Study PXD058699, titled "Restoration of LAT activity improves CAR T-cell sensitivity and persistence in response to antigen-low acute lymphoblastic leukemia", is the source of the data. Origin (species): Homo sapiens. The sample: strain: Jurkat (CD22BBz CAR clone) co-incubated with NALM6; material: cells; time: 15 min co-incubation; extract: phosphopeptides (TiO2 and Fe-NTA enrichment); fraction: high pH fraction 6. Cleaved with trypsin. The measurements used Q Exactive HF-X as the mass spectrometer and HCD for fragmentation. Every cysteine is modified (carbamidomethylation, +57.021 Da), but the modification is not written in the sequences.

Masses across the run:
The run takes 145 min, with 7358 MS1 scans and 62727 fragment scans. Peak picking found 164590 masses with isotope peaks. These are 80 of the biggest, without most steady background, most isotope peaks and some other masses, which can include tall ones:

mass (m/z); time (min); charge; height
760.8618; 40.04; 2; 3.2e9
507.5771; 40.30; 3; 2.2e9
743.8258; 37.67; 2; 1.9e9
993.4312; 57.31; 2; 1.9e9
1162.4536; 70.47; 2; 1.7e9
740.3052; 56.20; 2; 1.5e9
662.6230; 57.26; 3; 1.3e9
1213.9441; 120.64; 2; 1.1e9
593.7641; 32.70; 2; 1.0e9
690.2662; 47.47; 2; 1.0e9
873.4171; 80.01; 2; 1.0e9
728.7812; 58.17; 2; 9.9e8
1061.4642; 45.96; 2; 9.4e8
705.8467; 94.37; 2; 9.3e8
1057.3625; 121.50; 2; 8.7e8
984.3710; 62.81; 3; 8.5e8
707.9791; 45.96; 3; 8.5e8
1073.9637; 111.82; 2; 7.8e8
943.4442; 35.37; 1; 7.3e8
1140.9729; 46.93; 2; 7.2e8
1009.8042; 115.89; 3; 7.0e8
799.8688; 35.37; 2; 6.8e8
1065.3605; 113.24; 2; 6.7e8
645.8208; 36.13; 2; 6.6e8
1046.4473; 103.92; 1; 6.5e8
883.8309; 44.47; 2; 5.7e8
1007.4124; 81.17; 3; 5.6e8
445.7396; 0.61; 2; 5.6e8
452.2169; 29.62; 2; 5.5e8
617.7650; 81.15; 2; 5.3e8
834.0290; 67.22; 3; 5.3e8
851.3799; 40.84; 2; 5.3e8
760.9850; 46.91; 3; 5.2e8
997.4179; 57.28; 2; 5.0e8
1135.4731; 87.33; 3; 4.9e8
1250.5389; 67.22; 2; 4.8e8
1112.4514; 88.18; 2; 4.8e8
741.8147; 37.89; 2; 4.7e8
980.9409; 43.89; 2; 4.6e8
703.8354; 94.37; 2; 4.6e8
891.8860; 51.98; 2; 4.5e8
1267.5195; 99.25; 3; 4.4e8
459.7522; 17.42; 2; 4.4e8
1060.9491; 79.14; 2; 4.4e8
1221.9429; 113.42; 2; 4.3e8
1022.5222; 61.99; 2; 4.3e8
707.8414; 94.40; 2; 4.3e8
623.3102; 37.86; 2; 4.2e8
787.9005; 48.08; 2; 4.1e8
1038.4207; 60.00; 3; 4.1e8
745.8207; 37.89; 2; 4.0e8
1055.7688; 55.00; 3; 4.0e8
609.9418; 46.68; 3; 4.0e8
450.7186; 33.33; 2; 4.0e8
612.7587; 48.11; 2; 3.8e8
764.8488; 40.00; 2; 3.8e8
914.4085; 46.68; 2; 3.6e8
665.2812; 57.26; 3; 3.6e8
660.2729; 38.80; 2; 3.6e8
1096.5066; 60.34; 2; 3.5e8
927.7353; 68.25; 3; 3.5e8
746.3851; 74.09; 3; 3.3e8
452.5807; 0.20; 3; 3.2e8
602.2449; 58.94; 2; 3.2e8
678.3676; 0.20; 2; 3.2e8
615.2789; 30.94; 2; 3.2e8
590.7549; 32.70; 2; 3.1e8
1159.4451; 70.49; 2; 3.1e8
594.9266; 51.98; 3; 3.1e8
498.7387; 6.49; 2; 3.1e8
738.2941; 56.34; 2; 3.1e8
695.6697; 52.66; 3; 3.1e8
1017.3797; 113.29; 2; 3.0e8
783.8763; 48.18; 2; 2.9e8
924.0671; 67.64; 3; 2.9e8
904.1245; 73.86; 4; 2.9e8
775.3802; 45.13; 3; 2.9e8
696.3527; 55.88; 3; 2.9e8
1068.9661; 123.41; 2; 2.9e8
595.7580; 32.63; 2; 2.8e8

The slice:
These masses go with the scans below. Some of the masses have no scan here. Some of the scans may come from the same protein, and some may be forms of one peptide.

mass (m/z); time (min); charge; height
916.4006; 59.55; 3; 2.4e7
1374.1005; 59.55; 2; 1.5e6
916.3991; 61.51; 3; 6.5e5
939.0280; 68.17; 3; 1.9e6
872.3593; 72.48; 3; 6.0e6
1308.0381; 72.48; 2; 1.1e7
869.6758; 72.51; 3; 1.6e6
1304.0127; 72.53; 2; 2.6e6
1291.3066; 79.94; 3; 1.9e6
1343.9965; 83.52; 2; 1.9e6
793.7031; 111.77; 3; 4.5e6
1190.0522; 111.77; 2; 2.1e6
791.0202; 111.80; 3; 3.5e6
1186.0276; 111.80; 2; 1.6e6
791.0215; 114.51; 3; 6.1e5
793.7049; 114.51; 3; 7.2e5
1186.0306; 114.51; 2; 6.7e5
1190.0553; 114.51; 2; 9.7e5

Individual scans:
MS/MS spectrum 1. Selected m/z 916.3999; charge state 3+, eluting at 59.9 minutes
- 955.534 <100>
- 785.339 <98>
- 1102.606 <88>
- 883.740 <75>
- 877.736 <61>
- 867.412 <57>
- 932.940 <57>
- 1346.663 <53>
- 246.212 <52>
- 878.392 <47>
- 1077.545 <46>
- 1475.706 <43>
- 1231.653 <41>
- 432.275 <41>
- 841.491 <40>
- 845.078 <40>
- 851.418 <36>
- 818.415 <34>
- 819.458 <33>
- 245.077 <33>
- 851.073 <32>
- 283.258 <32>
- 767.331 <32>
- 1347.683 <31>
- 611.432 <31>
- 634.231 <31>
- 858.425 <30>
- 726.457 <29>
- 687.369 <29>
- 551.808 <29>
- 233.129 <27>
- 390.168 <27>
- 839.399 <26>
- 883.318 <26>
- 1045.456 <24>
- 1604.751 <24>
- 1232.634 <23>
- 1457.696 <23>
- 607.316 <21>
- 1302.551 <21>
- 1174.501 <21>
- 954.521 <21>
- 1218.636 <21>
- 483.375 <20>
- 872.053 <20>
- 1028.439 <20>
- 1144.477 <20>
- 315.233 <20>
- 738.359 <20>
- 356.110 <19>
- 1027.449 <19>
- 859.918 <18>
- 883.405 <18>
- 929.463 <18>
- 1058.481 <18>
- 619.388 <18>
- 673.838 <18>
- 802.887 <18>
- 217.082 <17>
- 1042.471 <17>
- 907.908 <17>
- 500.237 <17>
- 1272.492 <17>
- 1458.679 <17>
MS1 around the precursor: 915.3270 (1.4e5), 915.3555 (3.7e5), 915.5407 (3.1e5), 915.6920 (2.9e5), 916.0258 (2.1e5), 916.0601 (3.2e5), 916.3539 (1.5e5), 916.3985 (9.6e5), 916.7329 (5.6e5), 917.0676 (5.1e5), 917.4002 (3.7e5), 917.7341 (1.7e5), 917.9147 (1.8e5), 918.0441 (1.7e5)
Leading candidate: K[Label:2H(4)]LS[Phospho]S[Phospho]SSEPYEEDEFNDDQSIK[Label:2H(4)]K[Label:2H(4)]
Chance of being right: 0.25
Alternative assignments: K[Label:2H(4)]LS[Phospho]SS[Phospho]SEPYEEDEFNDDQSIK[Label:2H(4)]K[Label:2H(4)], probability 0.25; K[Label:2H(4)]LS[Phospho]SSS[Phospho]EPYEEDEFNDDQSIK[Label:2H(4)]K[Label:2H(4)], probability 0.20; K[Label:2H(4)]LSS[Phospho]S[Phospho]SEPYEEDEFNDDQSIK[Label:2H(4)]K[Label:2H(4)], probability 0.10
The site of the modification is ambiguous.
From: SWI/SNF-related matrix-associated actin-dependent regulator of chromatin subfamily A containing DEAD/H box 1 (SMARCAD1, Q9H4L7), if the peptide is right
Peak labels (first sequence):
mz,ion
283.258,y2
483.375,y4
611.432,y5
726.457,y6
841.491,y7
955.534,y8
1102.606,y9
551.808,y9++
1231.653,y10
1346.663,y11
673.838,y11++
1475.706,y12
738.359,y12++
1604.751,y13
802.887,y13++
932.940,y15++
246.212,b2
883.318,b7
1272.492,b10
607.316,y10-H2O++
1457.696,y12-H2O
1458.679,y12-NH3
315.233,b3-H3PO4
785.339,b7-H3PO4
1045.456,b9-H3PO4
1174.501,b10-H3PO4
883.740,prec-H3PO4+++
217.082,SE internal
245.077,ED internal
390.168,EPY internal

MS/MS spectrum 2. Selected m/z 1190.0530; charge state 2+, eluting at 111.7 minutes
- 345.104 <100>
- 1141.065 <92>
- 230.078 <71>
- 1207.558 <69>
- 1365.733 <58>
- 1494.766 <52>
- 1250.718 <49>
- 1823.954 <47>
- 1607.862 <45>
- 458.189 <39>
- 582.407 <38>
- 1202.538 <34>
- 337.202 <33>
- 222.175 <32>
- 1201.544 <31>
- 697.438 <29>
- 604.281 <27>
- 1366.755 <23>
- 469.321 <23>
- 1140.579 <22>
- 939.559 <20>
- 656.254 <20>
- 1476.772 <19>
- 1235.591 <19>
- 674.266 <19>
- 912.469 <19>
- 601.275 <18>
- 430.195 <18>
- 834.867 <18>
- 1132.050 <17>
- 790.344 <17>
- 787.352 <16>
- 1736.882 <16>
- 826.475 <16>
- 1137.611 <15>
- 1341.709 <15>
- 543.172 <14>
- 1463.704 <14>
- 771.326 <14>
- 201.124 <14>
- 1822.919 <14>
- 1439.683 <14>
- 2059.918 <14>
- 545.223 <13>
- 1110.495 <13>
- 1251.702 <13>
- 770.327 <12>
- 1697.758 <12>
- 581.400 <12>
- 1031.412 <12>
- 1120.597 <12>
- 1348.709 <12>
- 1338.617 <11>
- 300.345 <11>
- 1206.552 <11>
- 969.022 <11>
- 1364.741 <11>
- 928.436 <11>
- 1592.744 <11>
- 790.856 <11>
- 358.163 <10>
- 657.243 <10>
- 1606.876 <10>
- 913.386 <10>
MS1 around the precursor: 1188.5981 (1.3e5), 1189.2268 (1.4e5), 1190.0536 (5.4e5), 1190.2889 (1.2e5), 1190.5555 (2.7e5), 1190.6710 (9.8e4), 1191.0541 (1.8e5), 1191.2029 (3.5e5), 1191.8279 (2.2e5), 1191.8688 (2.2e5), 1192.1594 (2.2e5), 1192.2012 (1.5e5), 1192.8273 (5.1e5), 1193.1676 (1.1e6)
Leading candidate: NDDISELEDLS[Phospho]ELEDLK[Label:2H(4)]DAK[Label:2H(4)]
Chance of being right: 0.98
Alternative assignments: none close
From: SWI/SNF-related matrix-associated actin-dependent regulator of chromatin subfamily A containing DEAD/H box 1 (SMARCAD1, Q9H4L7)
Peak labels:
mz,ion
222.175,y2
337.202,y3
469.321,y4
582.407,y5
697.438,y6
826.475,y7
939.559,y8
1235.591,y10
1348.709,y11
1463.704,y12
1592.744,y13
230.078,b2
345.104,b3
458.189,b4
545.223,b5
674.266,b6
787.352,b7
1031.412,b9
1137.611,y10-H3PO4
1250.718,y11-H3PO4
1365.733,y12-H3PO4
1494.766,y13-H3PO4
1607.862,y14-H3PO4
1736.882,y15-H3PO4
1823.954,y16-H3PO4
912.469,y16-H3PO4++
969.022,y17-H3PO4++
656.254,b6-H2O
657.243,b6-NH3
770.327,b7-NH3
2059.918,b18-H3PO4
430.195,a4
1141.065,prec-H3PO4++
201.124,IS internal
358.163,LED internal

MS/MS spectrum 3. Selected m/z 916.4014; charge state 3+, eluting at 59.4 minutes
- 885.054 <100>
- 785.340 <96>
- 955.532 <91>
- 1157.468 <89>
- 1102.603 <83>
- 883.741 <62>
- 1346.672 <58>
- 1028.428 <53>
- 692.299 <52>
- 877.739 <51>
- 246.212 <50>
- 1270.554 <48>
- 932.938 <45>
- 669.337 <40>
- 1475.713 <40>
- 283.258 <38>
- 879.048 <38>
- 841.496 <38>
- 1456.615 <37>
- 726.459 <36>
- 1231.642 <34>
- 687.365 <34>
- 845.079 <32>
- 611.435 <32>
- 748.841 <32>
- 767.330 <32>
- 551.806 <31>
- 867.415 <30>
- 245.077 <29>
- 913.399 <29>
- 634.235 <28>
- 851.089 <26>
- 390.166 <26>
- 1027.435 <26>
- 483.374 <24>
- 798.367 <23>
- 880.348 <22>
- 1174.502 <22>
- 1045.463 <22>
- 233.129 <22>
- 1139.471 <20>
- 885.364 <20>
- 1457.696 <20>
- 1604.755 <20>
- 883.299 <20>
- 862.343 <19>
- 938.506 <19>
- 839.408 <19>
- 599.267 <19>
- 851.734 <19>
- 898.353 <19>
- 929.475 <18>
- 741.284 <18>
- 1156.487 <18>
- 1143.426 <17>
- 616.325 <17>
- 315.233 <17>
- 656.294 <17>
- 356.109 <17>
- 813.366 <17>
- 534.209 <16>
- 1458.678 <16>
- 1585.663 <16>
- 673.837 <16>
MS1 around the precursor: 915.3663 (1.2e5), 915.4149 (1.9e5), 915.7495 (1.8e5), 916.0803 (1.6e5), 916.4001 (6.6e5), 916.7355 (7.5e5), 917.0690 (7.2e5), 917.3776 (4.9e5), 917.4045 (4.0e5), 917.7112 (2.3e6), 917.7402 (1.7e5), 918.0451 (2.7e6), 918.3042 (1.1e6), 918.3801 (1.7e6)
Leading candidate: K[Label:2H(4)]LS[Phospho]SSS[Phospho]EPYEEDEFNDDQSIK[Label:2H(4)]K[Label:2H(4)]
Chance of being right: 0.25
Alternative assignments: K[Label:2H(4)]LS[Phospho]S[Phospho]SSEPYEEDEFNDDQSIK[Label:2H(4)]K[Label:2H(4)], probability 0.25; K[Label:2H(4)]LS[Phospho]SS[Phospho]SEPYEEDEFNDDQSIK[Label:2H(4)]K[Label:2H(4)], probability 0.20; K[Label:2H(4)]LSS[Phospho]SS[Phospho]EPYEEDEFNDDQSIK[Label:2H(4)]K[Label:2H(4)], probability 0.10
The site of the modification is ambiguous.
From: SWI/SNF-related matrix-associated actin-dependent regulator of chromatin subfamily A containing DEAD/H box 1 (SMARCAD1, Q9H4L7), if the peptide is right
Peak labels (first sequence):
mz,ion
283.258,y2
483.374,y4
611.435,y5
726.459,y6
841.496,y7
955.532,y8
1102.603,y9
551.806,y9++
1231.642,y10
616.325,y10++
1346.672,y11
673.837,y11++
1475.713,y12
1604.755,y13
932.938,y15++
246.212,b2
1143.426,b9
938.506,y8-NH3
1457.696,y12-H2O
1458.678,y12-NH3
315.233,b3-H3PO4
656.294,b6-H3PO4
785.340,b7-H3PO4
1045.463,b9-H3PO4
1174.502,b10-H3PO4
883.741,prec-H3PO4+++
245.077,ED internal
390.166,EPY internal
634.235,PYEED internal

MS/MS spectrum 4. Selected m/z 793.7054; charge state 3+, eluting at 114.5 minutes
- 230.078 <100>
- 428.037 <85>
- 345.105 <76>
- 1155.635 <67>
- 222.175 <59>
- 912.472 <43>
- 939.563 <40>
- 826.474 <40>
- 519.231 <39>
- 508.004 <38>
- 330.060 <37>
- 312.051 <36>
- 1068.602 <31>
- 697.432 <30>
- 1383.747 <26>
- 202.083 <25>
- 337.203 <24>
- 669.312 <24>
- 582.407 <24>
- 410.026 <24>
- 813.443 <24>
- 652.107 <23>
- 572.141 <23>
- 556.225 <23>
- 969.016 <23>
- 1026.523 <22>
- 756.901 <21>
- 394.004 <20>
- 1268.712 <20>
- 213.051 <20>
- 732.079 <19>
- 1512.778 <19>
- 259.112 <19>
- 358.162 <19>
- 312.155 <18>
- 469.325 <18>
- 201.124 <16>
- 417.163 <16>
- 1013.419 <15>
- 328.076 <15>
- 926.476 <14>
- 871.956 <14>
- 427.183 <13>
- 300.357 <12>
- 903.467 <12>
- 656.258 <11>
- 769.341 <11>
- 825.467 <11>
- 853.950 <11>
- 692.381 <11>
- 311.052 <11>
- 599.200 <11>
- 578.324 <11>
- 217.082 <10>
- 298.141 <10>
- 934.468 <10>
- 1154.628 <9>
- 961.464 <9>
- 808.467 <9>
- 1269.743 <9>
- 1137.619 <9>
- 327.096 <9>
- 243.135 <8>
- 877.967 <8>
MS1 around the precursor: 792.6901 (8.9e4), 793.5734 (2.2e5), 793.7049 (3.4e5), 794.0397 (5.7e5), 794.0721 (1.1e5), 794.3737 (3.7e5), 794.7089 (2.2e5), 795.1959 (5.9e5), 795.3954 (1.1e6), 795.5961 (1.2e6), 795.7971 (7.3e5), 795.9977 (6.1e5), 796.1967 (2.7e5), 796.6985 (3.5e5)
Same neutral mass as scan 2, at another charge, but 3 min later. A modification may sit on another residue here, which would move the fragments between the two sites. The peaks in common include that scan's b3, y2, y3, y4, y5, y6, y7 and y8.
Leading candidate: NDDIS[Phospho]ELEDLSELEDLK[Label:2H(4)]DAK[Label:2H(4)]
Chance of being right: 0.99
Alternative assignments: none close
From: SWI/SNF-related matrix-associated actin-dependent regulator of chromatin subfamily A containing DEAD/H box 1 (SMARCAD1, Q9H4L7)
Peak labels:
mz,ion
222.175,y2
337.203,y3
469.325,y4
582.407,y5
697.432,y6
826.474,y7
939.563,y8
1068.602,y9
1155.635,y10
578.324,y10++
1268.712,y11
1383.747,y12
692.381,y12++
1512.778,y13
756.901,y13++
813.443,y14++
877.967,y15++
961.464,y16++
230.078,b2
345.105,b3
808.467,y7-H2O
1137.619,y10-H2O
912.472,y16-H3PO4++
969.016,y17-H3PO4++
1026.523,y18-H3PO4++
213.051,b2-NH3
327.096,b3-H2O
328.076,b3-NH3
656.258,b6-H3PO4
769.341,b7-H3PO4
1013.419,b9-H3PO4
202.083,a2
201.124,LS internal
217.082,SE internal
243.135,EL internal
358.162,LED internal

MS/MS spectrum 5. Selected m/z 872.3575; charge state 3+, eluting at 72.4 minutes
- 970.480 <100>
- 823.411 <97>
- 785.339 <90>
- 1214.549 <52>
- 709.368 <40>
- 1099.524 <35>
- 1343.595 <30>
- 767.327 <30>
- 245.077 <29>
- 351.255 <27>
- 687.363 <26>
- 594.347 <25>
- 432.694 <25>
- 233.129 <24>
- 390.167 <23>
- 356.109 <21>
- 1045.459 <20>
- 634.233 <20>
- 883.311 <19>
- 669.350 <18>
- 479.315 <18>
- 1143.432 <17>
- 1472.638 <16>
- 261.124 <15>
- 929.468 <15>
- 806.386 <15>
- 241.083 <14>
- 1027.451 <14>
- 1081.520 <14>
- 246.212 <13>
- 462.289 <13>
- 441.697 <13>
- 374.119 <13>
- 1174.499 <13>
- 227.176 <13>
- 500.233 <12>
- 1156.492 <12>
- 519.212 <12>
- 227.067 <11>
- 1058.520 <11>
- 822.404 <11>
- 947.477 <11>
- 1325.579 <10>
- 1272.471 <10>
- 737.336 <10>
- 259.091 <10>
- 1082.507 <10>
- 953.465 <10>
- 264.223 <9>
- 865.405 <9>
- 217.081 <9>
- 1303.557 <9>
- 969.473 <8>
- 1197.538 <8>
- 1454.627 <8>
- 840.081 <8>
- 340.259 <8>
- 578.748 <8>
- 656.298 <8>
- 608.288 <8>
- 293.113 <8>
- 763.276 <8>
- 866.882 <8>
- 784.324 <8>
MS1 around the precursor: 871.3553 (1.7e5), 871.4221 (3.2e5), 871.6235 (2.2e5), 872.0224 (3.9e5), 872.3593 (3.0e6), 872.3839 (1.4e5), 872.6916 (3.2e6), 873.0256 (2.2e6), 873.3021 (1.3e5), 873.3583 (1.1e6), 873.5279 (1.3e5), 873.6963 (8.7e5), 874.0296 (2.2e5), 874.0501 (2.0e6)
Leading candidate: K[Label:2H(4)]LSS[Phospho]S[Phospho]SEPYEEDEFNDDQSIK[Label:2H(4)]
Chance of being right: 0.20
Alternative assignments: K[Label:2H(4)]LS[Phospho]S[Phospho]SSEPYEEDEFNDDQSIK[Label:2H(4)], probability 0.20; K[Label:2H(4)]LS[Phospho]SS[Phospho]SEPYEEDEFNDDQSIK[Label:2H(4)], probability 0.20; K[Label:2H(4)]LSS[Phospho]SS[Phospho]EPYEEDEFNDDQSIK[Label:2H(4)], probability 0.15
The site of the modification is ambiguous.
From: SWI/SNF-related matrix-associated actin-dependent regulator of chromatin subfamily A containing DEAD/H box 1 (SMARCAD1, Q9H4L7), if the peptide is right
Peak labels (first sequence):
mz,ion
264.223,y2
351.255,y3
479.315,y4
594.347,y5
709.368,y6
823.411,y7
970.480,y8
1099.524,y9
1214.549,y10
1343.595,y11
1472.638,y12
866.882,y14++
246.212,b2
883.311,b7
1143.432,b9
1272.471,b10
462.289,y4-NH3
806.386,y7-NH3
1081.520,y9-H2O
1325.579,y11-H2O
1454.627,y12-H2O
656.298,b6-H3PO4
785.339,b7-H3PO4
441.697,b8-H3PO4++
1045.459,b9-H3PO4
1174.499,b10-H3PO4
217.081,SE internal
227.067,ED-H2O internal
233.129,PY-CO internal
241.083,EE-H2O internal
245.077,ED internal
259.091,EE internal
261.124,PY internal
293.113,YE internal
356.109,EED-H2O internal
374.119,EED internal
390.167,EPY internal
519.212,EPYE internal
634.233,PYEED internal
763.276,PYEEDE internal

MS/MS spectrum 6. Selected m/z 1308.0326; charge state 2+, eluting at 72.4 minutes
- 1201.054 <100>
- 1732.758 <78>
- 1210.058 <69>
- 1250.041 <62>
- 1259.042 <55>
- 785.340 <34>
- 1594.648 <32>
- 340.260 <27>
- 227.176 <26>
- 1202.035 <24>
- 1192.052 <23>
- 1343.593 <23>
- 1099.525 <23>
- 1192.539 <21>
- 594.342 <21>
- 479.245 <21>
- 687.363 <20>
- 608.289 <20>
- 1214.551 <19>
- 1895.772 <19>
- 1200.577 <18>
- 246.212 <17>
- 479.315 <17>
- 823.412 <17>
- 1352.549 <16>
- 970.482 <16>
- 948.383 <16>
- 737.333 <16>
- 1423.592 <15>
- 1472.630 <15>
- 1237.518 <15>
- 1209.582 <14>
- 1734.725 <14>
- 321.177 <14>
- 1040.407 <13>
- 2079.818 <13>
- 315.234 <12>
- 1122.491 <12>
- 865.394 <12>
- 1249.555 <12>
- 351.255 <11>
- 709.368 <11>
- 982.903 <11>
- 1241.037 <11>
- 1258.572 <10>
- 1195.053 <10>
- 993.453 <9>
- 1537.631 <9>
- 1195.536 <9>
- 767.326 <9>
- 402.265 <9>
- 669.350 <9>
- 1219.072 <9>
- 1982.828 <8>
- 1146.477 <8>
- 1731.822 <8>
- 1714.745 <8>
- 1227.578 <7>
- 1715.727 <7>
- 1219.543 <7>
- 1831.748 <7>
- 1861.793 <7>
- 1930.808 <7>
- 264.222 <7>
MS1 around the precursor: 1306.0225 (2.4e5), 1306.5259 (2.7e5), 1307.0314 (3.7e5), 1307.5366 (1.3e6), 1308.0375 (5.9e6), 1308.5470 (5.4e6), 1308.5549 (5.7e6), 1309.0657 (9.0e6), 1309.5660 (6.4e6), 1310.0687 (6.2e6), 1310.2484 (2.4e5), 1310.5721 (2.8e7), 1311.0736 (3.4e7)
Leading candidate: K[Label:2H(4)]LS[Phospho]SSS[Phospho]EPYEEDEFNDDQSIK[Label:2H(4)]
Chance of being right: 0.35
Alternative assignments: K[Label:2H(4)]LS[Phospho]SS[Phospho]SEPYEEDEFNDDQSIK[Label:2H(4)], probability 0.25; K[Label:2H(4)]LSS[Phospho]SS[Phospho]EPYEEDEFNDDQSIK[Label:2H(4)], probability 0.15; K[Label:2H(4)]LSSS[Phospho]S[Phospho]EPYEEDEFNDDQSIK[Label:2H(4)], probability 0.10
The site of the modification is ambiguous.
From: SWI/SNF-related matrix-associated actin-dependent regulator of chromatin subfamily A containing DEAD/H box 1 (SMARCAD1, Q9H4L7)
Peak labels (first sequence):
mz,ion
264.222,y2
351.255,y3
479.315,y4
594.342,y5
709.368,y6
823.412,y7
970.482,y8
1099.525,y9
1214.551,y10
1343.593,y11
1472.630,y12
1732.758,y14
1861.793,y15
246.212,b2
1714.745,y14-H2O
1715.727,y14-NH3
1930.808,y16-H3PO4
315.234,b3-H3PO4
402.265,b4-H3PO4
785.340,b7-H3PO4
1259.042,prec-H3PO4++

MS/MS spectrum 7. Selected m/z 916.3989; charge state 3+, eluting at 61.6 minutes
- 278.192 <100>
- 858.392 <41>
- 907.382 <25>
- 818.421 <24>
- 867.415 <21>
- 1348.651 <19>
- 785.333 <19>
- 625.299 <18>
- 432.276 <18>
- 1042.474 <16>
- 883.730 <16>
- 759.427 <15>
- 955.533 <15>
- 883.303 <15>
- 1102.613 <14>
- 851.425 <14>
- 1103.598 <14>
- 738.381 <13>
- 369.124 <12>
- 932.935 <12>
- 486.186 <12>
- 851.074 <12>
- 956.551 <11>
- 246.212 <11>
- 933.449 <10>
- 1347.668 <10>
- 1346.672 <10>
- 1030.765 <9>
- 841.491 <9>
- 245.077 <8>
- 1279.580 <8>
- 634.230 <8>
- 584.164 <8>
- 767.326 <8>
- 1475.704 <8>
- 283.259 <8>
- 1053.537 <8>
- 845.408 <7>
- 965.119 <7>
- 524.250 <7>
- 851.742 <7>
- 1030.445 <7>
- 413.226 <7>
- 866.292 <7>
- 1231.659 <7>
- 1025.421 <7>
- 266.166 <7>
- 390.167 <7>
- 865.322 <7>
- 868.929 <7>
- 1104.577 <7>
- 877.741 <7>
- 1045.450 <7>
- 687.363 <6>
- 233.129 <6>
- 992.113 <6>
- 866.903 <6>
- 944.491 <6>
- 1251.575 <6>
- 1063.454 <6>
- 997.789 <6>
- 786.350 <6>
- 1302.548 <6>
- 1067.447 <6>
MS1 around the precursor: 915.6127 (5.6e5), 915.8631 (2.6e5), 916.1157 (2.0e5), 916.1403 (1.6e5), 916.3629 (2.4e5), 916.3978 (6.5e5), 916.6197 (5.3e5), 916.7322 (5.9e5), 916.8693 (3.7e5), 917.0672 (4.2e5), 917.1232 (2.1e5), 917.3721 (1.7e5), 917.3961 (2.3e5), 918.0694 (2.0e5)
Leading candidate: K[Label:2H(4)]LS[Phospho]S[Phospho]SSEPYEEDEFNDDQSIK[Label:2H(4)]K[Label:2H(4)]
Chance of being right: 0.25
Alternative assignments: K[Label:2H(4)]LSS[Phospho]S[Phospho]SEPYEEDEFNDDQSIK[Label:2H(4)]K[Label:2H(4)], probability 0.20; K[Label:2H(4)]LS[Phospho]SS[Phospho]SEPYEEDEFNDDQSIK[Label:2H(4)]K[Label:2H(4)], probability 0.20; K[Label:2H(4)]LSS[Phospho]SS[Phospho]EPYEEDEFNDDQSIK[Label:2H(4)]K[Label:2H(4)], probability 0.10
The site of the modification is ambiguous.
From: SWI/SNF-related matrix-associated actin-dependent regulator of chromatin subfamily A containing DEAD/H box 1 (SMARCAD1, Q9H4L7), if the peptide is right
Peak labels (first sequence):
mz,ion
283.259,y2
841.491,y7
955.533,y8
1102.613,y9
1231.659,y10
1346.672,y11
1475.704,y12
932.935,y15++
246.212,b2
883.303,b7
369.124,b6-NH3++
785.333,b7-H3PO4
866.292,b7-NH3
1045.450,b9-H3PO4
883.730,prec-H3PO4+++
390.167,EPY internal
1347.668,y11 isotope

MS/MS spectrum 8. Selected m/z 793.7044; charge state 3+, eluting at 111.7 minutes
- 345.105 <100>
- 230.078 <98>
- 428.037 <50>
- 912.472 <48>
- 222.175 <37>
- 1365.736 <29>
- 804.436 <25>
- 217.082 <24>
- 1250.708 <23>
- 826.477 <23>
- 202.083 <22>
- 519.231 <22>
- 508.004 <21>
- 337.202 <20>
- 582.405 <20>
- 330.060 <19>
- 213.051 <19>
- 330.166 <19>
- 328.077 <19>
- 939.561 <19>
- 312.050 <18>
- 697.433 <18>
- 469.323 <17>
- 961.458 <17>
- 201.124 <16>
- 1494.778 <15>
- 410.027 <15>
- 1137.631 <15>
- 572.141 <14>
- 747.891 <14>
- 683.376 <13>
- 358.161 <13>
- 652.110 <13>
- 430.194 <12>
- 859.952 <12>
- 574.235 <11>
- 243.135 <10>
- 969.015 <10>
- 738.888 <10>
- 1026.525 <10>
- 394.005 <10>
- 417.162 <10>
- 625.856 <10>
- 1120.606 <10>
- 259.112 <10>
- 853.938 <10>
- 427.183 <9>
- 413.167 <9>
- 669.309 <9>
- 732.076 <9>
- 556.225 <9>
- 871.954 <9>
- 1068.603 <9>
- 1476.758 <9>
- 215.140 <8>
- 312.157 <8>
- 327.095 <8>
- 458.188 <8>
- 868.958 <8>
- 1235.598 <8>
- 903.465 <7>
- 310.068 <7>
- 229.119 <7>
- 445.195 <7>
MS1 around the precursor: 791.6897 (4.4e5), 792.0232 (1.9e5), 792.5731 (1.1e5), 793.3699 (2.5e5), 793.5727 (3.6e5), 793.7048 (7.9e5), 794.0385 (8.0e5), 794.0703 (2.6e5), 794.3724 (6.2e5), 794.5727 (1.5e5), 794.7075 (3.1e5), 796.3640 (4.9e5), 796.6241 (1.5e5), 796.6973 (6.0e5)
The same neutral mass as scan 2, at another charge and at about the same time. Shared peaks include that scan's y2, y3, y4, y5, y6, y7, y8 and y10.
Leading candidate: NDDISELEDLS[Phospho]ELEDLK[Label:2H(4)]DAK[Label:2H(4)]
Chance of being right: 0.99
Alternative assignments: none close
From: SWI/SNF-related matrix-associated actin-dependent regulator of chromatin subfamily A containing DEAD/H box 1 (SMARCAD1, Q9H4L7)
Peak labels:
mz,ion
222.175,y2
337.202,y3
469.323,y4
582.405,y5
697.433,y6
826.477,y7
939.561,y8
1068.603,y9
1235.598,y10
961.458,y16++
230.078,b2
345.105,b3
458.188,b4
1137.631,y10-H3PO4
1250.708,y11-H3PO4
625.856,y11-H3PO4++
1365.736,y12-H3PO4
683.376,y12-H3PO4++
1494.778,y13-H3PO4
747.891,y13-H3PO4++
804.436,y14-H3PO4++
868.958,y15-H3PO4++
912.472,y16-H3PO4++
969.015,y17-H3PO4++
1026.525,y18-H3PO4++
213.051,b2-NH3
327.095,b3-H2O
328.077,b3-NH3
202.083,a2
430.194,a4
201.124,IS internal
215.140,EL-CO internal
217.082,SE internal
229.119,DI internal
243.135,EL internal
312.157,ISE-H2O internal
330.166,ISE internal
358.161,LED internal
445.195,DISE internal

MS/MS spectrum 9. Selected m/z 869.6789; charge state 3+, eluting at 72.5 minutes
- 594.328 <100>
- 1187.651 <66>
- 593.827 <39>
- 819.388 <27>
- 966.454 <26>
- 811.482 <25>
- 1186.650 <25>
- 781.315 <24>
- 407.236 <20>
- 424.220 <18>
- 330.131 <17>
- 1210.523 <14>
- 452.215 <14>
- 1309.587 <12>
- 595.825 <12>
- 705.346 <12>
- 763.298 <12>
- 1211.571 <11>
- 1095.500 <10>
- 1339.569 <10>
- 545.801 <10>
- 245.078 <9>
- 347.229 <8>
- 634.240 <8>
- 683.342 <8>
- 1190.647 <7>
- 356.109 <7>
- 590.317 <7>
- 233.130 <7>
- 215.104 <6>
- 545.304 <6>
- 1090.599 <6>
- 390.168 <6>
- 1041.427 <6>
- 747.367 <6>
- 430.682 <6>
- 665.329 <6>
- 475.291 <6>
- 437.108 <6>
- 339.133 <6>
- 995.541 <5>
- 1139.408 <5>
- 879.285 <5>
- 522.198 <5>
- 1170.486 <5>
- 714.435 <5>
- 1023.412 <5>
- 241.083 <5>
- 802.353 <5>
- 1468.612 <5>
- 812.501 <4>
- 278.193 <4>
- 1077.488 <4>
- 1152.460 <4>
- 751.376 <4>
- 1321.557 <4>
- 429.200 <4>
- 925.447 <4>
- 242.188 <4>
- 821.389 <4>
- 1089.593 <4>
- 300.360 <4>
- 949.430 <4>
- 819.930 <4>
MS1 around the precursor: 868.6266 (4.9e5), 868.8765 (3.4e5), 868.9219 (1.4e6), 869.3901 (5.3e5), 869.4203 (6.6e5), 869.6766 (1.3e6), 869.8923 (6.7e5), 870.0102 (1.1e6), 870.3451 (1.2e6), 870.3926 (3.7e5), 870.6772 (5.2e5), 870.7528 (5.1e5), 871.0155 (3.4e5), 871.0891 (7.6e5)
Leading candidate: KLSS[Phospho]SS[Phospho]EPYEEDEFNDDQSIK
Chance of being right: 0.20
Alternative assignments: KLSSS[Phospho]S[Phospho]EPYEEDEFNDDQSIK, probability 0.20; KLS[Phospho]SSS[Phospho]EPYEEDEFNDDQSIK, probability 0.20; KLSS[Phospho]S[Phospho]SEPYEEDEFNDDQSIK, probability 0.15
The site of the modification is ambiguous.
From: SWI/SNF-related matrix-associated actin-dependent regulator of chromatin subfamily A containing DEAD/H box 1 (SMARCAD1, Q9H4L7), if the peptide is right
Peak labels (first sequence):
mz,ion
347.229,y3
475.291,y4
590.317,y5
705.346,y6
819.388,y7
966.454,y8
1095.500,y9
1210.523,y10
1339.569,y11
1468.612,y12
242.188,b2
879.285,b7
1139.408,b9
802.353,y7-NH3
949.430,y8-NH3
1077.488,y9-H2O
1321.557,y11-H2O
781.315,b7-H3PO4
1041.427,b9-H3PO4
1170.486,b10-H3PO4
390.168,EPY internal
634.240,PYEED internal

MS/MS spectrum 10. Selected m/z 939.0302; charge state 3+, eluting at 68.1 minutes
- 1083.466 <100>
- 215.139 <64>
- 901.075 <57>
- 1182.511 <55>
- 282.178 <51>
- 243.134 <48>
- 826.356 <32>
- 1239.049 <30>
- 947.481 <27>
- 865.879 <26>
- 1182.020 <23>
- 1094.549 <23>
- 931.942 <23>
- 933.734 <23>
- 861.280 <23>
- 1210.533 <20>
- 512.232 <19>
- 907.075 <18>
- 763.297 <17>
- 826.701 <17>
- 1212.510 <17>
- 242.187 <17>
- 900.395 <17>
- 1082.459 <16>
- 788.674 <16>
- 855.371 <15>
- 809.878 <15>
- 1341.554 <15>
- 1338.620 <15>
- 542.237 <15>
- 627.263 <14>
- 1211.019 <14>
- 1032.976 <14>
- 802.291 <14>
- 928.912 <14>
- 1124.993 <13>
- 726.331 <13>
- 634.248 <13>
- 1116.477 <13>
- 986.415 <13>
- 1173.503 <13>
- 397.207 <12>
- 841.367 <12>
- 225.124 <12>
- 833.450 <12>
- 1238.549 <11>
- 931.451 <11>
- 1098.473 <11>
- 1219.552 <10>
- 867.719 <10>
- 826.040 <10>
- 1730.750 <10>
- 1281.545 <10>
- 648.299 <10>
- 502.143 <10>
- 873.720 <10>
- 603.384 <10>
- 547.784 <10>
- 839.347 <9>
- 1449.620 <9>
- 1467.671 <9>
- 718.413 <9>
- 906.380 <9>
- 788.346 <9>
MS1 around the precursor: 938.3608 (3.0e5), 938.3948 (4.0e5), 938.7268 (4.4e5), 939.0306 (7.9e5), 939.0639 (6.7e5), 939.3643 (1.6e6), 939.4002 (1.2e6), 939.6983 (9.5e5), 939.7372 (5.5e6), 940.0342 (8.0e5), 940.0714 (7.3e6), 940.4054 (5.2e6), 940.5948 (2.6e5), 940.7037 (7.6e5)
Leading candidate: KLS[Phospho]S[Phospho]SS[Phospho]EPYEEDEFNDDQSIKK
Chance of being right: 0.25
Alternative assignments: KLSS[Phospho]S[Phospho]S[Phospho]EPYEEDEFNDDQSIKK, probability 0.20; KLS[Phospho]SS[Phospho]S[Phospho]EPYEEDEFNDDQSIKK, probability 0.20; KLS[Phospho]S[Phospho]S[Phospho]SEPYEEDEFNDDQSIKK, probability 0.15
The site of the modification is ambiguous.
From: SWI/SNF-related matrix-associated actin-dependent regulator of chromatin subfamily A containing DEAD/H box 1 (SMARCAD1, Q9H4L7)
Peak labels (first sequence):
mz,ion
603.384,y5
718.413,y6
833.450,y7
947.481,y8
1094.549,y9
547.784,y9++
1338.620,y11
1467.671,y12
928.912,y15++
242.187,b2
861.280,b13++
906.380,prec-H3PO4+++

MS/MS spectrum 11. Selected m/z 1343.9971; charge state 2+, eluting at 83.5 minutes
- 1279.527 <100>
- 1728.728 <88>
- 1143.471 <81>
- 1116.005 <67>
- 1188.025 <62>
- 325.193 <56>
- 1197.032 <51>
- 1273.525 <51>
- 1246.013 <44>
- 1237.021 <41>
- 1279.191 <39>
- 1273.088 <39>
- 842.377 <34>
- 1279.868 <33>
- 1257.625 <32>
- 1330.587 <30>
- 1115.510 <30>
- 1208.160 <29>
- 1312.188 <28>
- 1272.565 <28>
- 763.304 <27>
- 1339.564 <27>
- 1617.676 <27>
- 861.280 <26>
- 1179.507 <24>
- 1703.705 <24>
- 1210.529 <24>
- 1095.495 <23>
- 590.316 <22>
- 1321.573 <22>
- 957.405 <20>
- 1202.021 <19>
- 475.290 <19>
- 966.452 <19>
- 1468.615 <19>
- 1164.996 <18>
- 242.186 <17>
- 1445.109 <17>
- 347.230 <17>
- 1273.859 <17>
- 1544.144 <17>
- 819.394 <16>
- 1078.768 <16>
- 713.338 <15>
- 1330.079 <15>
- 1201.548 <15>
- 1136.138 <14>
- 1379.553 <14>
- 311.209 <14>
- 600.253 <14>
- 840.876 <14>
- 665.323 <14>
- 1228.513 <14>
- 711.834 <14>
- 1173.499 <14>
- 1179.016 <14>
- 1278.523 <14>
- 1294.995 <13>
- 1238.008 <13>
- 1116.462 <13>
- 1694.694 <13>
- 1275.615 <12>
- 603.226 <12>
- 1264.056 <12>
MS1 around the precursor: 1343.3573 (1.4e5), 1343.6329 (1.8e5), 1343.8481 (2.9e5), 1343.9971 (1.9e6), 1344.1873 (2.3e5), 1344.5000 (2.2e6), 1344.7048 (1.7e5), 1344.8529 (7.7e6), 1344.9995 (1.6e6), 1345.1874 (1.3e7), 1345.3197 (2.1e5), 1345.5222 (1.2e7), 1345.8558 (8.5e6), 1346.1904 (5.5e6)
Leading candidate: KLS[Phospho]SS[Phospho]S[Phospho]EPYEEDEFNDDQSIK
Chance of being right: 0.40
Alternative assignments: KLS[Phospho]S[Phospho]SS[Phospho]EPYEEDEFNDDQSIK, probability 0.30; KLS[Phospho]S[Phospho]S[Phospho]SEPYEEDEFNDDQSIK, probability 0.15; KLSS[Phospho]S[Phospho]S[Phospho]EPYEEDEFNDDQSIK, probability 0.10
The site of the modification is ambiguous.
From: SWI/SNF-related matrix-associated actin-dependent regulator of chromatin subfamily A containing DEAD/H box 1 (SMARCAD1, Q9H4L7)
Peak labels (first sequence):
mz,ion
347.230,y3
475.290,y4
590.316,y5
819.394,y7
966.452,y8
1095.495,y9
1210.529,y10
1339.564,y11
1468.615,y12
1728.728,y14
242.186,b2
861.280,b13++
1321.573,y11-H2O
311.209,b3-H3PO4
1294.995,prec-H3PO4++

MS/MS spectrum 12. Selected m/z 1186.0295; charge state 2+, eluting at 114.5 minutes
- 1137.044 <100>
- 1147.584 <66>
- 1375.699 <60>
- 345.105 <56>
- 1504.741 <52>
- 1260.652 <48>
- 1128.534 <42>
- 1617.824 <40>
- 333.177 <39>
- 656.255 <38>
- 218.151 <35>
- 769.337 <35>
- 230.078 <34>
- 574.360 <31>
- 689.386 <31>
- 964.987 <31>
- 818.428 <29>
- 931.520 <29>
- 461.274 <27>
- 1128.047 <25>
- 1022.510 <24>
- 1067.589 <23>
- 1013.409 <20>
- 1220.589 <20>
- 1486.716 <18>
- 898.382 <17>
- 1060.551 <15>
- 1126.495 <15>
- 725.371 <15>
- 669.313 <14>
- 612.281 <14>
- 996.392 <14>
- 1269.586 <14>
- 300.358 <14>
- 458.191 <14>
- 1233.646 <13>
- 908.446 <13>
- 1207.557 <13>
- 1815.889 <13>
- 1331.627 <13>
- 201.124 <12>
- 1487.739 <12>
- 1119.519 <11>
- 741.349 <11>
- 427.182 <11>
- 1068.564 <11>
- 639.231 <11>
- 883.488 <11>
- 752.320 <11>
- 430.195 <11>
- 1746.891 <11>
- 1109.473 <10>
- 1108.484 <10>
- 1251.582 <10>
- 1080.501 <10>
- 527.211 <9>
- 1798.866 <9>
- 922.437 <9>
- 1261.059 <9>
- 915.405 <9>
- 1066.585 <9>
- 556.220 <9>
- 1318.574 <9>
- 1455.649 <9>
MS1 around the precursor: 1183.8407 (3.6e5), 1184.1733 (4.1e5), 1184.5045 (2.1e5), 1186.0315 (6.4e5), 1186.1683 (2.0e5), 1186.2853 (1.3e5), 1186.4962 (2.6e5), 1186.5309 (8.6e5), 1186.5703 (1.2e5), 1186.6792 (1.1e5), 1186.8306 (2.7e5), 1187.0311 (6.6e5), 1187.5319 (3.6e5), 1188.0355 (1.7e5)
Compared with scan 8, this peptide measures about 8.05 Da lighter. Recurring here: scan 8's b2, b3 and b4. Moved by the same mass: scan 8's y4 to 461.274, y5 to 574.360, y6 to 689.386, y7 to 818.428, y8 to 931.520.
Leading candidate: NDDIS[Phospho]ELEDLSELEDLKDAK
Chance of being right: 0.99
Alternative assignments: none close
From: SWI/SNF-related matrix-associated actin-dependent regulator of chromatin subfamily A containing DEAD/H box 1 (SMARCAD1, Q9H4L7)
Peak labels:
mz,ion
218.151,y2
333.177,y3
461.274,y4
574.360,y5
689.386,y6
818.428,y7
931.520,y8
1060.551,y9
1147.584,y10
1375.699,y12
1504.741,y13
1617.824,y14
230.078,b2
345.105,b3
458.191,b4
201.124,y2-NH3
1486.716,y13-H2O
1815.889,y16-H3PO4
908.446,y16-H3PO4++
964.987,y17-H3PO4++
1022.510,y18-H3PO4++
527.211,b5-H3PO4
656.255,b6-H3PO4
769.337,b7-H3PO4
898.382,b8-H3PO4
1013.409,b9-H3PO4
1126.495,b10-H3PO4
1455.649,b13-H3PO4
430.195,a4
1137.044,prec-H3PO4++

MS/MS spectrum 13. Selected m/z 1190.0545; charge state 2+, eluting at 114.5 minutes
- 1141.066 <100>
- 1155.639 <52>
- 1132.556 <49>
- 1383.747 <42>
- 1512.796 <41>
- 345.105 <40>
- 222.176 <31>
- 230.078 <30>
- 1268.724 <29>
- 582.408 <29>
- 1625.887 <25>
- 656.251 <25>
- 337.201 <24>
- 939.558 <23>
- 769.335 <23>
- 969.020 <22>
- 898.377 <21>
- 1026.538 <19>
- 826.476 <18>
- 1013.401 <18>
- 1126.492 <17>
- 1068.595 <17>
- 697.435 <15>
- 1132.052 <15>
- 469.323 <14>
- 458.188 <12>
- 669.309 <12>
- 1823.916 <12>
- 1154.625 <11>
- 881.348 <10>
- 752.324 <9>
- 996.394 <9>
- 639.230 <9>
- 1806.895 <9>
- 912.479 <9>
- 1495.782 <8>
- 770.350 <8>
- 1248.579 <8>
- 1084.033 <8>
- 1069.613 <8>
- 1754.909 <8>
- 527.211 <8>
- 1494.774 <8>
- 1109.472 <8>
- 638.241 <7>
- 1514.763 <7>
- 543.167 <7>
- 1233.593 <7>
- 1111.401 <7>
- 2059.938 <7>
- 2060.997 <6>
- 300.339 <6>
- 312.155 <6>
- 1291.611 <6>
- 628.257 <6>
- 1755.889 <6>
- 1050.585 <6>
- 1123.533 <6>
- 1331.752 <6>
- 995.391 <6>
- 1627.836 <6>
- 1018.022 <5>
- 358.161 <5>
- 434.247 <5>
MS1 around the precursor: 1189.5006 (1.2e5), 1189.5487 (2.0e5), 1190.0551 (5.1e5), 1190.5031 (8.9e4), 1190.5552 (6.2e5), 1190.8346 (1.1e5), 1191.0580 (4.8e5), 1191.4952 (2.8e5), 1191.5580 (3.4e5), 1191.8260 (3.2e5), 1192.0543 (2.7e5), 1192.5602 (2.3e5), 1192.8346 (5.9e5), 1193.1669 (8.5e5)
Same neutral mass as scan 4, at another charge and at about the same time. Recurring here: scan 4's y6, y7, y8, y9, y10, y11, y12 and y13.
Leading candidate: NDDIS[Phospho]ELEDLSELEDLK[Label:2H(4)]DAK[Label:2H(4)]
Chance of being right: 0.99
Alternative assignments: none close
From: SWI/SNF-related matrix-associated actin-dependent regulator of chromatin subfamily A containing DEAD/H box 1 (SMARCAD1, Q9H4L7)
Peak labels:
mz,ion
222.176,y2
337.201,y3
469.323,y4
582.408,y5
697.435,y6
826.476,y7
939.558,y8
1068.595,y9
1155.639,y10
1268.724,y11
1383.747,y12
1512.796,y13
1625.887,y14
1754.909,y15
230.078,b2
345.105,b3
458.188,b4
1111.401,b9
1050.585,y9-H2O
1494.774,y13-H2O
1495.782,y13-NH3
1823.916,y16-H3PO4
912.479,y16-H3PO4++
969.020,y17-H3PO4++
1026.538,y18-H3PO4++
1084.033,y19-H3PO4++
527.211,b5-H3PO4
656.251,b6-H3PO4
769.335,b7-H3PO4
898.377,b8-H3PO4
1013.401,b9-H3PO4
1126.492,b10-H3PO4
2059.938,b18-H3PO4
1141.066,prec-H3PO4++
358.161,LED internal

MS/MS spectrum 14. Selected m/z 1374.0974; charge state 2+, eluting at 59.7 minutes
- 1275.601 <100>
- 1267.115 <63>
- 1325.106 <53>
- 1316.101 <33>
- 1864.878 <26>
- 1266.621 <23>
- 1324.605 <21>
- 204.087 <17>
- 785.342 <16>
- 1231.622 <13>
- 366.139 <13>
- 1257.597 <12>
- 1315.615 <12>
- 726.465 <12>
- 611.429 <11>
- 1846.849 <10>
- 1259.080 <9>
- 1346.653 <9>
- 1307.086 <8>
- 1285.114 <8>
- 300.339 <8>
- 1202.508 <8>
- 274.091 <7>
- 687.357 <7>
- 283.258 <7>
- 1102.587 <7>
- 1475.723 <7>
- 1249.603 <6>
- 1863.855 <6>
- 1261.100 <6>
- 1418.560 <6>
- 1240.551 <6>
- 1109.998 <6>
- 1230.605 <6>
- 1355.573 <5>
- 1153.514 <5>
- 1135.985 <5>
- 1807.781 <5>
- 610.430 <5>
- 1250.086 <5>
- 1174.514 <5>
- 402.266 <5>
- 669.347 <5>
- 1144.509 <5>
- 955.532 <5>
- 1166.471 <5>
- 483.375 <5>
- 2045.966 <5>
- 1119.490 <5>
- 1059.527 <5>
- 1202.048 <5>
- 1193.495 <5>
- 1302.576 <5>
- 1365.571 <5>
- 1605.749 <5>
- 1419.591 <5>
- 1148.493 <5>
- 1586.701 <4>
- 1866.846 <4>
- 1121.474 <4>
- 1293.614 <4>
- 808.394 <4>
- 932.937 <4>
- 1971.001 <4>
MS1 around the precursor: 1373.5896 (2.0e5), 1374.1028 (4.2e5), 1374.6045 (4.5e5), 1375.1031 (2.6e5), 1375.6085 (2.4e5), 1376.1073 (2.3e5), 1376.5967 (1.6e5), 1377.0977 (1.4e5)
Leading candidate: K[Label:2H(4)]LSS[Phospho]S[Phospho]SEPYEEDEFNDDQSIK[Label:2H(4)]K[Label:2H(4)]
Chance of being right: 0.30
Alternative assignments: K[Label:2H(4)]LSS[Phospho]SS[Phospho]EPYEEDEFNDDQSIK[Label:2H(4)]K[Label:2H(4)], probability 0.25; K[Label:2H(4)]LSSS[Phospho]S[Phospho]EPYEEDEFNDDQSIK[Label:2H(4)]K[Label:2H(4)], probability 0.15; K[Label:2H(4)]LS[Phospho]SSS[Phospho]EPYEEDEFNDDQSIK[Label:2H(4)]K[Label:2H(4)], probability 0.15
The site of the modification is ambiguous.
From: SWI/SNF-related matrix-associated actin-dependent regulator of chromatin subfamily A containing DEAD/H box 1 (SMARCAD1, Q9H4L7)
Peak labels (first sequence):
mz,ion
283.258,y2
483.375,y4
611.429,y5
726.465,y6
955.532,y8
1102.587,y9
1231.622,y10
1346.653,y11
1475.723,y12
1864.878,y15
932.937,y15++
1846.849,y15-H2O
1202.508,y20-H3PO4++
402.266,b4-H3PO4
785.342,b7-H3PO4
1174.514,b10-H3PO4
1418.560,b12-H3PO4
1325.106,prec-H3PO4++
1365.571,prec-NH3++

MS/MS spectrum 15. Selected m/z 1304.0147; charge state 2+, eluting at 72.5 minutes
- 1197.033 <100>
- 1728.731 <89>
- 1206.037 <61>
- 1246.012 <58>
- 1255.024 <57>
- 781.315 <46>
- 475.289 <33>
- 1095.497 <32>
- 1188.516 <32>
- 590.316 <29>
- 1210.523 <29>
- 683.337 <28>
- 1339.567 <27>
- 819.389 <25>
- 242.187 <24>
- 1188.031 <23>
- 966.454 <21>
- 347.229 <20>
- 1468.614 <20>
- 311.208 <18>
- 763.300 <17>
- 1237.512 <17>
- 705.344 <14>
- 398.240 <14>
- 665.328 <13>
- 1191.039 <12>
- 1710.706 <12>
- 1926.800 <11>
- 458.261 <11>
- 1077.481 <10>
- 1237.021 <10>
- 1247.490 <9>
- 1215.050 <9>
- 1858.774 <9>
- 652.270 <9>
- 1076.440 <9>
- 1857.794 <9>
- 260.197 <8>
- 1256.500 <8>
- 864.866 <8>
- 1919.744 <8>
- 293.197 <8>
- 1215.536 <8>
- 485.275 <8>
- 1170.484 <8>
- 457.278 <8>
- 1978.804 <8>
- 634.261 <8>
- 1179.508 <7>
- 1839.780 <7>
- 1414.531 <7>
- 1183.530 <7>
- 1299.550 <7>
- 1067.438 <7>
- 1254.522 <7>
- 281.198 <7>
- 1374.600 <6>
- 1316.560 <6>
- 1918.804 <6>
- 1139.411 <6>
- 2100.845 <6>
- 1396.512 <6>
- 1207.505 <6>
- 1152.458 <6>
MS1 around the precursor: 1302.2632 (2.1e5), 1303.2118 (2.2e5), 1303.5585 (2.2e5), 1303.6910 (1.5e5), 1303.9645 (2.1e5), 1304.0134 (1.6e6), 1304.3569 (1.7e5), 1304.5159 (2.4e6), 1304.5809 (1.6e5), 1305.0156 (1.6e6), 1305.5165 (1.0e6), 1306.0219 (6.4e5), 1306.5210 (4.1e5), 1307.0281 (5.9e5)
Leading candidate: KLS[Phospho]SSS[Phospho]EPYEEDEFNDDQSIK
Chance of being right: 0.65
Alternative assignments: KLSS[Phospho]SS[Phospho]EPYEEDEFNDDQSIK, probability 0.20; KLSSS[Phospho]S[Phospho]EPYEEDEFNDDQSIK, probability 0.10
The site of the modification is ambiguous.
From: SWI/SNF-related matrix-associated actin-dependent regulator of chromatin subfamily A containing DEAD/H box 1 (SMARCAD1, Q9H4L7)
Peak labels (first sequence):
mz,ion
260.197,y2
347.229,y3
475.289,y4
590.316,y5
705.344,y6
819.389,y7
966.454,y8
1095.497,y9
1210.523,y10
1339.567,y11
1468.614,y12
1728.731,y14
864.866,y14++
242.187,b2
1139.411,b9
457.278,y4-H2O
458.261,y4-NH3
1077.481,y9-H2O
1710.706,y14-H2O
1926.800,y16-H3PO4
2100.845,y18-H3PO4
311.208,b3-H3PO4
398.240,b4-H3PO4
485.275,b5-H3PO4
652.270,b6-H3PO4
781.315,b7-H3PO4
1170.484,b10-H3PO4
1255.024,prec-H3PO4++

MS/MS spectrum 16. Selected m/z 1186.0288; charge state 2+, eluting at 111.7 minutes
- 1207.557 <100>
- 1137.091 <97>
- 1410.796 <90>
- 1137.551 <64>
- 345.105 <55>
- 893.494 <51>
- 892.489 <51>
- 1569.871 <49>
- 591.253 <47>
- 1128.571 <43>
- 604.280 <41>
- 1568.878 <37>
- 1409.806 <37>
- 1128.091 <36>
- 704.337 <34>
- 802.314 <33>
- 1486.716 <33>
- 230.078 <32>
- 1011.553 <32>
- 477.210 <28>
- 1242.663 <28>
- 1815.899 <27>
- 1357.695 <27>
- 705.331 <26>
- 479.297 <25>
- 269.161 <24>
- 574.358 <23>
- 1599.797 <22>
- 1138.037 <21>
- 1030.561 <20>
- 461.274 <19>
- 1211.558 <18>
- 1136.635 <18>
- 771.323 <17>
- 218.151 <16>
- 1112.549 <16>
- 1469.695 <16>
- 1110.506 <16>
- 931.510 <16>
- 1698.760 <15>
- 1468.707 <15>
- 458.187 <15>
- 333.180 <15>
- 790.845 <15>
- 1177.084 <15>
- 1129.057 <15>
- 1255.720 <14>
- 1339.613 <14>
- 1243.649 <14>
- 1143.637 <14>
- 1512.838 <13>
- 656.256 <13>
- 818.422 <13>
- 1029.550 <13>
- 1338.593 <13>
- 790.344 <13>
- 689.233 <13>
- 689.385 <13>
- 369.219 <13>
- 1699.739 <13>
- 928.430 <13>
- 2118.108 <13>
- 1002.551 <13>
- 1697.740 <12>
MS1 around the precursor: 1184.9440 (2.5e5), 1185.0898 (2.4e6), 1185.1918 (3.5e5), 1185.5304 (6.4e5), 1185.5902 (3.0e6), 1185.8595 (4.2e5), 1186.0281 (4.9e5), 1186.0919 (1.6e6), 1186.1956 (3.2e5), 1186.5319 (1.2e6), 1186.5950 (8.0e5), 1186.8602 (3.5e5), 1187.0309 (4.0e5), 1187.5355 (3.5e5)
The same precursor as scan 12, but 3 min earlier. A modification may sit on another residue here, which would move the fragments between the two sites. The peaks in common include scan 12's b4, y2, y3, y4, y5, y6, y7 and y8.
Leading candidate: NDDISELEDLS[Phospho]ELEDLKDAK
Chance of being right: 0.98
Alternative assignments: none close
From: SWI/SNF-related matrix-associated actin-dependent regulator of chromatin subfamily A containing DEAD/H box 1 (SMARCAD1, Q9H4L7)
Peak labels:
mz,ion
218.151,y2
333.180,y3
461.274,y4
574.358,y5
689.385,y6
818.422,y7
931.510,y8
230.078,b2
345.105,b3
458.187,b4
1242.663,y11-H3PO4
1357.695,y12-H3PO4
1815.899,y16-H3PO4
656.256,b6-H2O
1699.739,b15-H3PO4

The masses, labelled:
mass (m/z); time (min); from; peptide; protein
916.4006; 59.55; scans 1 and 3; K[Label:2H(4)]LS[Phospho]S[Phospho]SSEPYEEDEFNDDQSIK[Label:2H(4)]K[Label:2H(4)] (only a guess); SMARCAD1, if the peptide is right
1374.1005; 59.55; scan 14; K[Label:2H(4)]LSS[Phospho]S[Phospho]SEPYEEDEFNDDQSIK[Label:2H(4)]K[Label:2H(4)] (site uncertain); SMARCAD1
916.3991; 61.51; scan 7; K[Label:2H(4)]LS[Phospho]S[Phospho]SSEPYEEDEFNDDQSIK[Label:2H(4)]K[Label:2H(4)] (only a guess); SMARCAD1, if the peptide is right
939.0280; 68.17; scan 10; KLS[Phospho]S[Phospho]SS[Phospho]EPYEEDEFNDDQSIKK (site uncertain); SMARCAD1
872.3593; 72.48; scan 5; K[Label:2H(4)]LSS[Phospho]S[Phospho]SEPYEEDEFNDDQSIK[Label:2H(4)] (only a guess); SMARCAD1, if the peptide is right
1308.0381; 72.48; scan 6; K[Label:2H(4)]LS[Phospho]SSS[Phospho]EPYEEDEFNDDQSIK[Label:2H(4)] (site uncertain); SMARCAD1
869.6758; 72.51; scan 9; KLSS[Phospho]SS[Phospho]EPYEEDEFNDDQSIK (only a guess); SMARCAD1, if the peptide is right
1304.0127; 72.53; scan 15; KLS[Phospho]SSS[Phospho]EPYEEDEFNDDQSIK (site uncertain); SMARCAD1
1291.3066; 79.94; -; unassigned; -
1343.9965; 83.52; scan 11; KLS[Phospho]SS[Phospho]S[Phospho]EPYEEDEFNDDQSIK (site uncertain); SMARCAD1
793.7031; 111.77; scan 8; NDDISELEDLS[Phospho]ELEDLK[Label:2H(4)]DAK[Label:2H(4)]; SMARCAD1
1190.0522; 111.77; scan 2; NDDISELEDLS[Phospho]ELEDLK[Label:2H(4)]DAK[Label:2H(4)]; SMARCAD1
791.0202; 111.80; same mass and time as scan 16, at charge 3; NDDISELEDLS[Phospho]ELEDLKDAK; SMARCAD1
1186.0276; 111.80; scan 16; NDDISELEDLS[Phospho]ELEDLKDAK; SMARCAD1
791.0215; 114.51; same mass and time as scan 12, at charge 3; NDDIS[Phospho]ELEDLSELEDLKDAK; SMARCAD1
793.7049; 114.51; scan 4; NDDIS[Phospho]ELEDLSELEDLK[Label:2H(4)]DAK[Label:2H(4)]; SMARCAD1
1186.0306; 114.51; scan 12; NDDIS[Phospho]ELEDLSELEDLKDAK; SMARCAD1
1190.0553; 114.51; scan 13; NDDIS[Phospho]ELEDLSELEDLK[Label:2H(4)]DAK[Label:2H(4)]; SMARCAD1

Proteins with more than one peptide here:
- Scans 2, 4, 6, 8, 10, 11, 12, 13, 14, 15 and 16: 3 peptides of SWI/SNF-related matrix-associated actin-dependent regulator of chromatin subfamily A containing DEAD/H box 1 (SMARCAD1, Q9H4L7). These scans cover residues 142-161 and 209-230 of its 1026 residues. Scans 1, 3, 5, 7 and 9 may belong here too.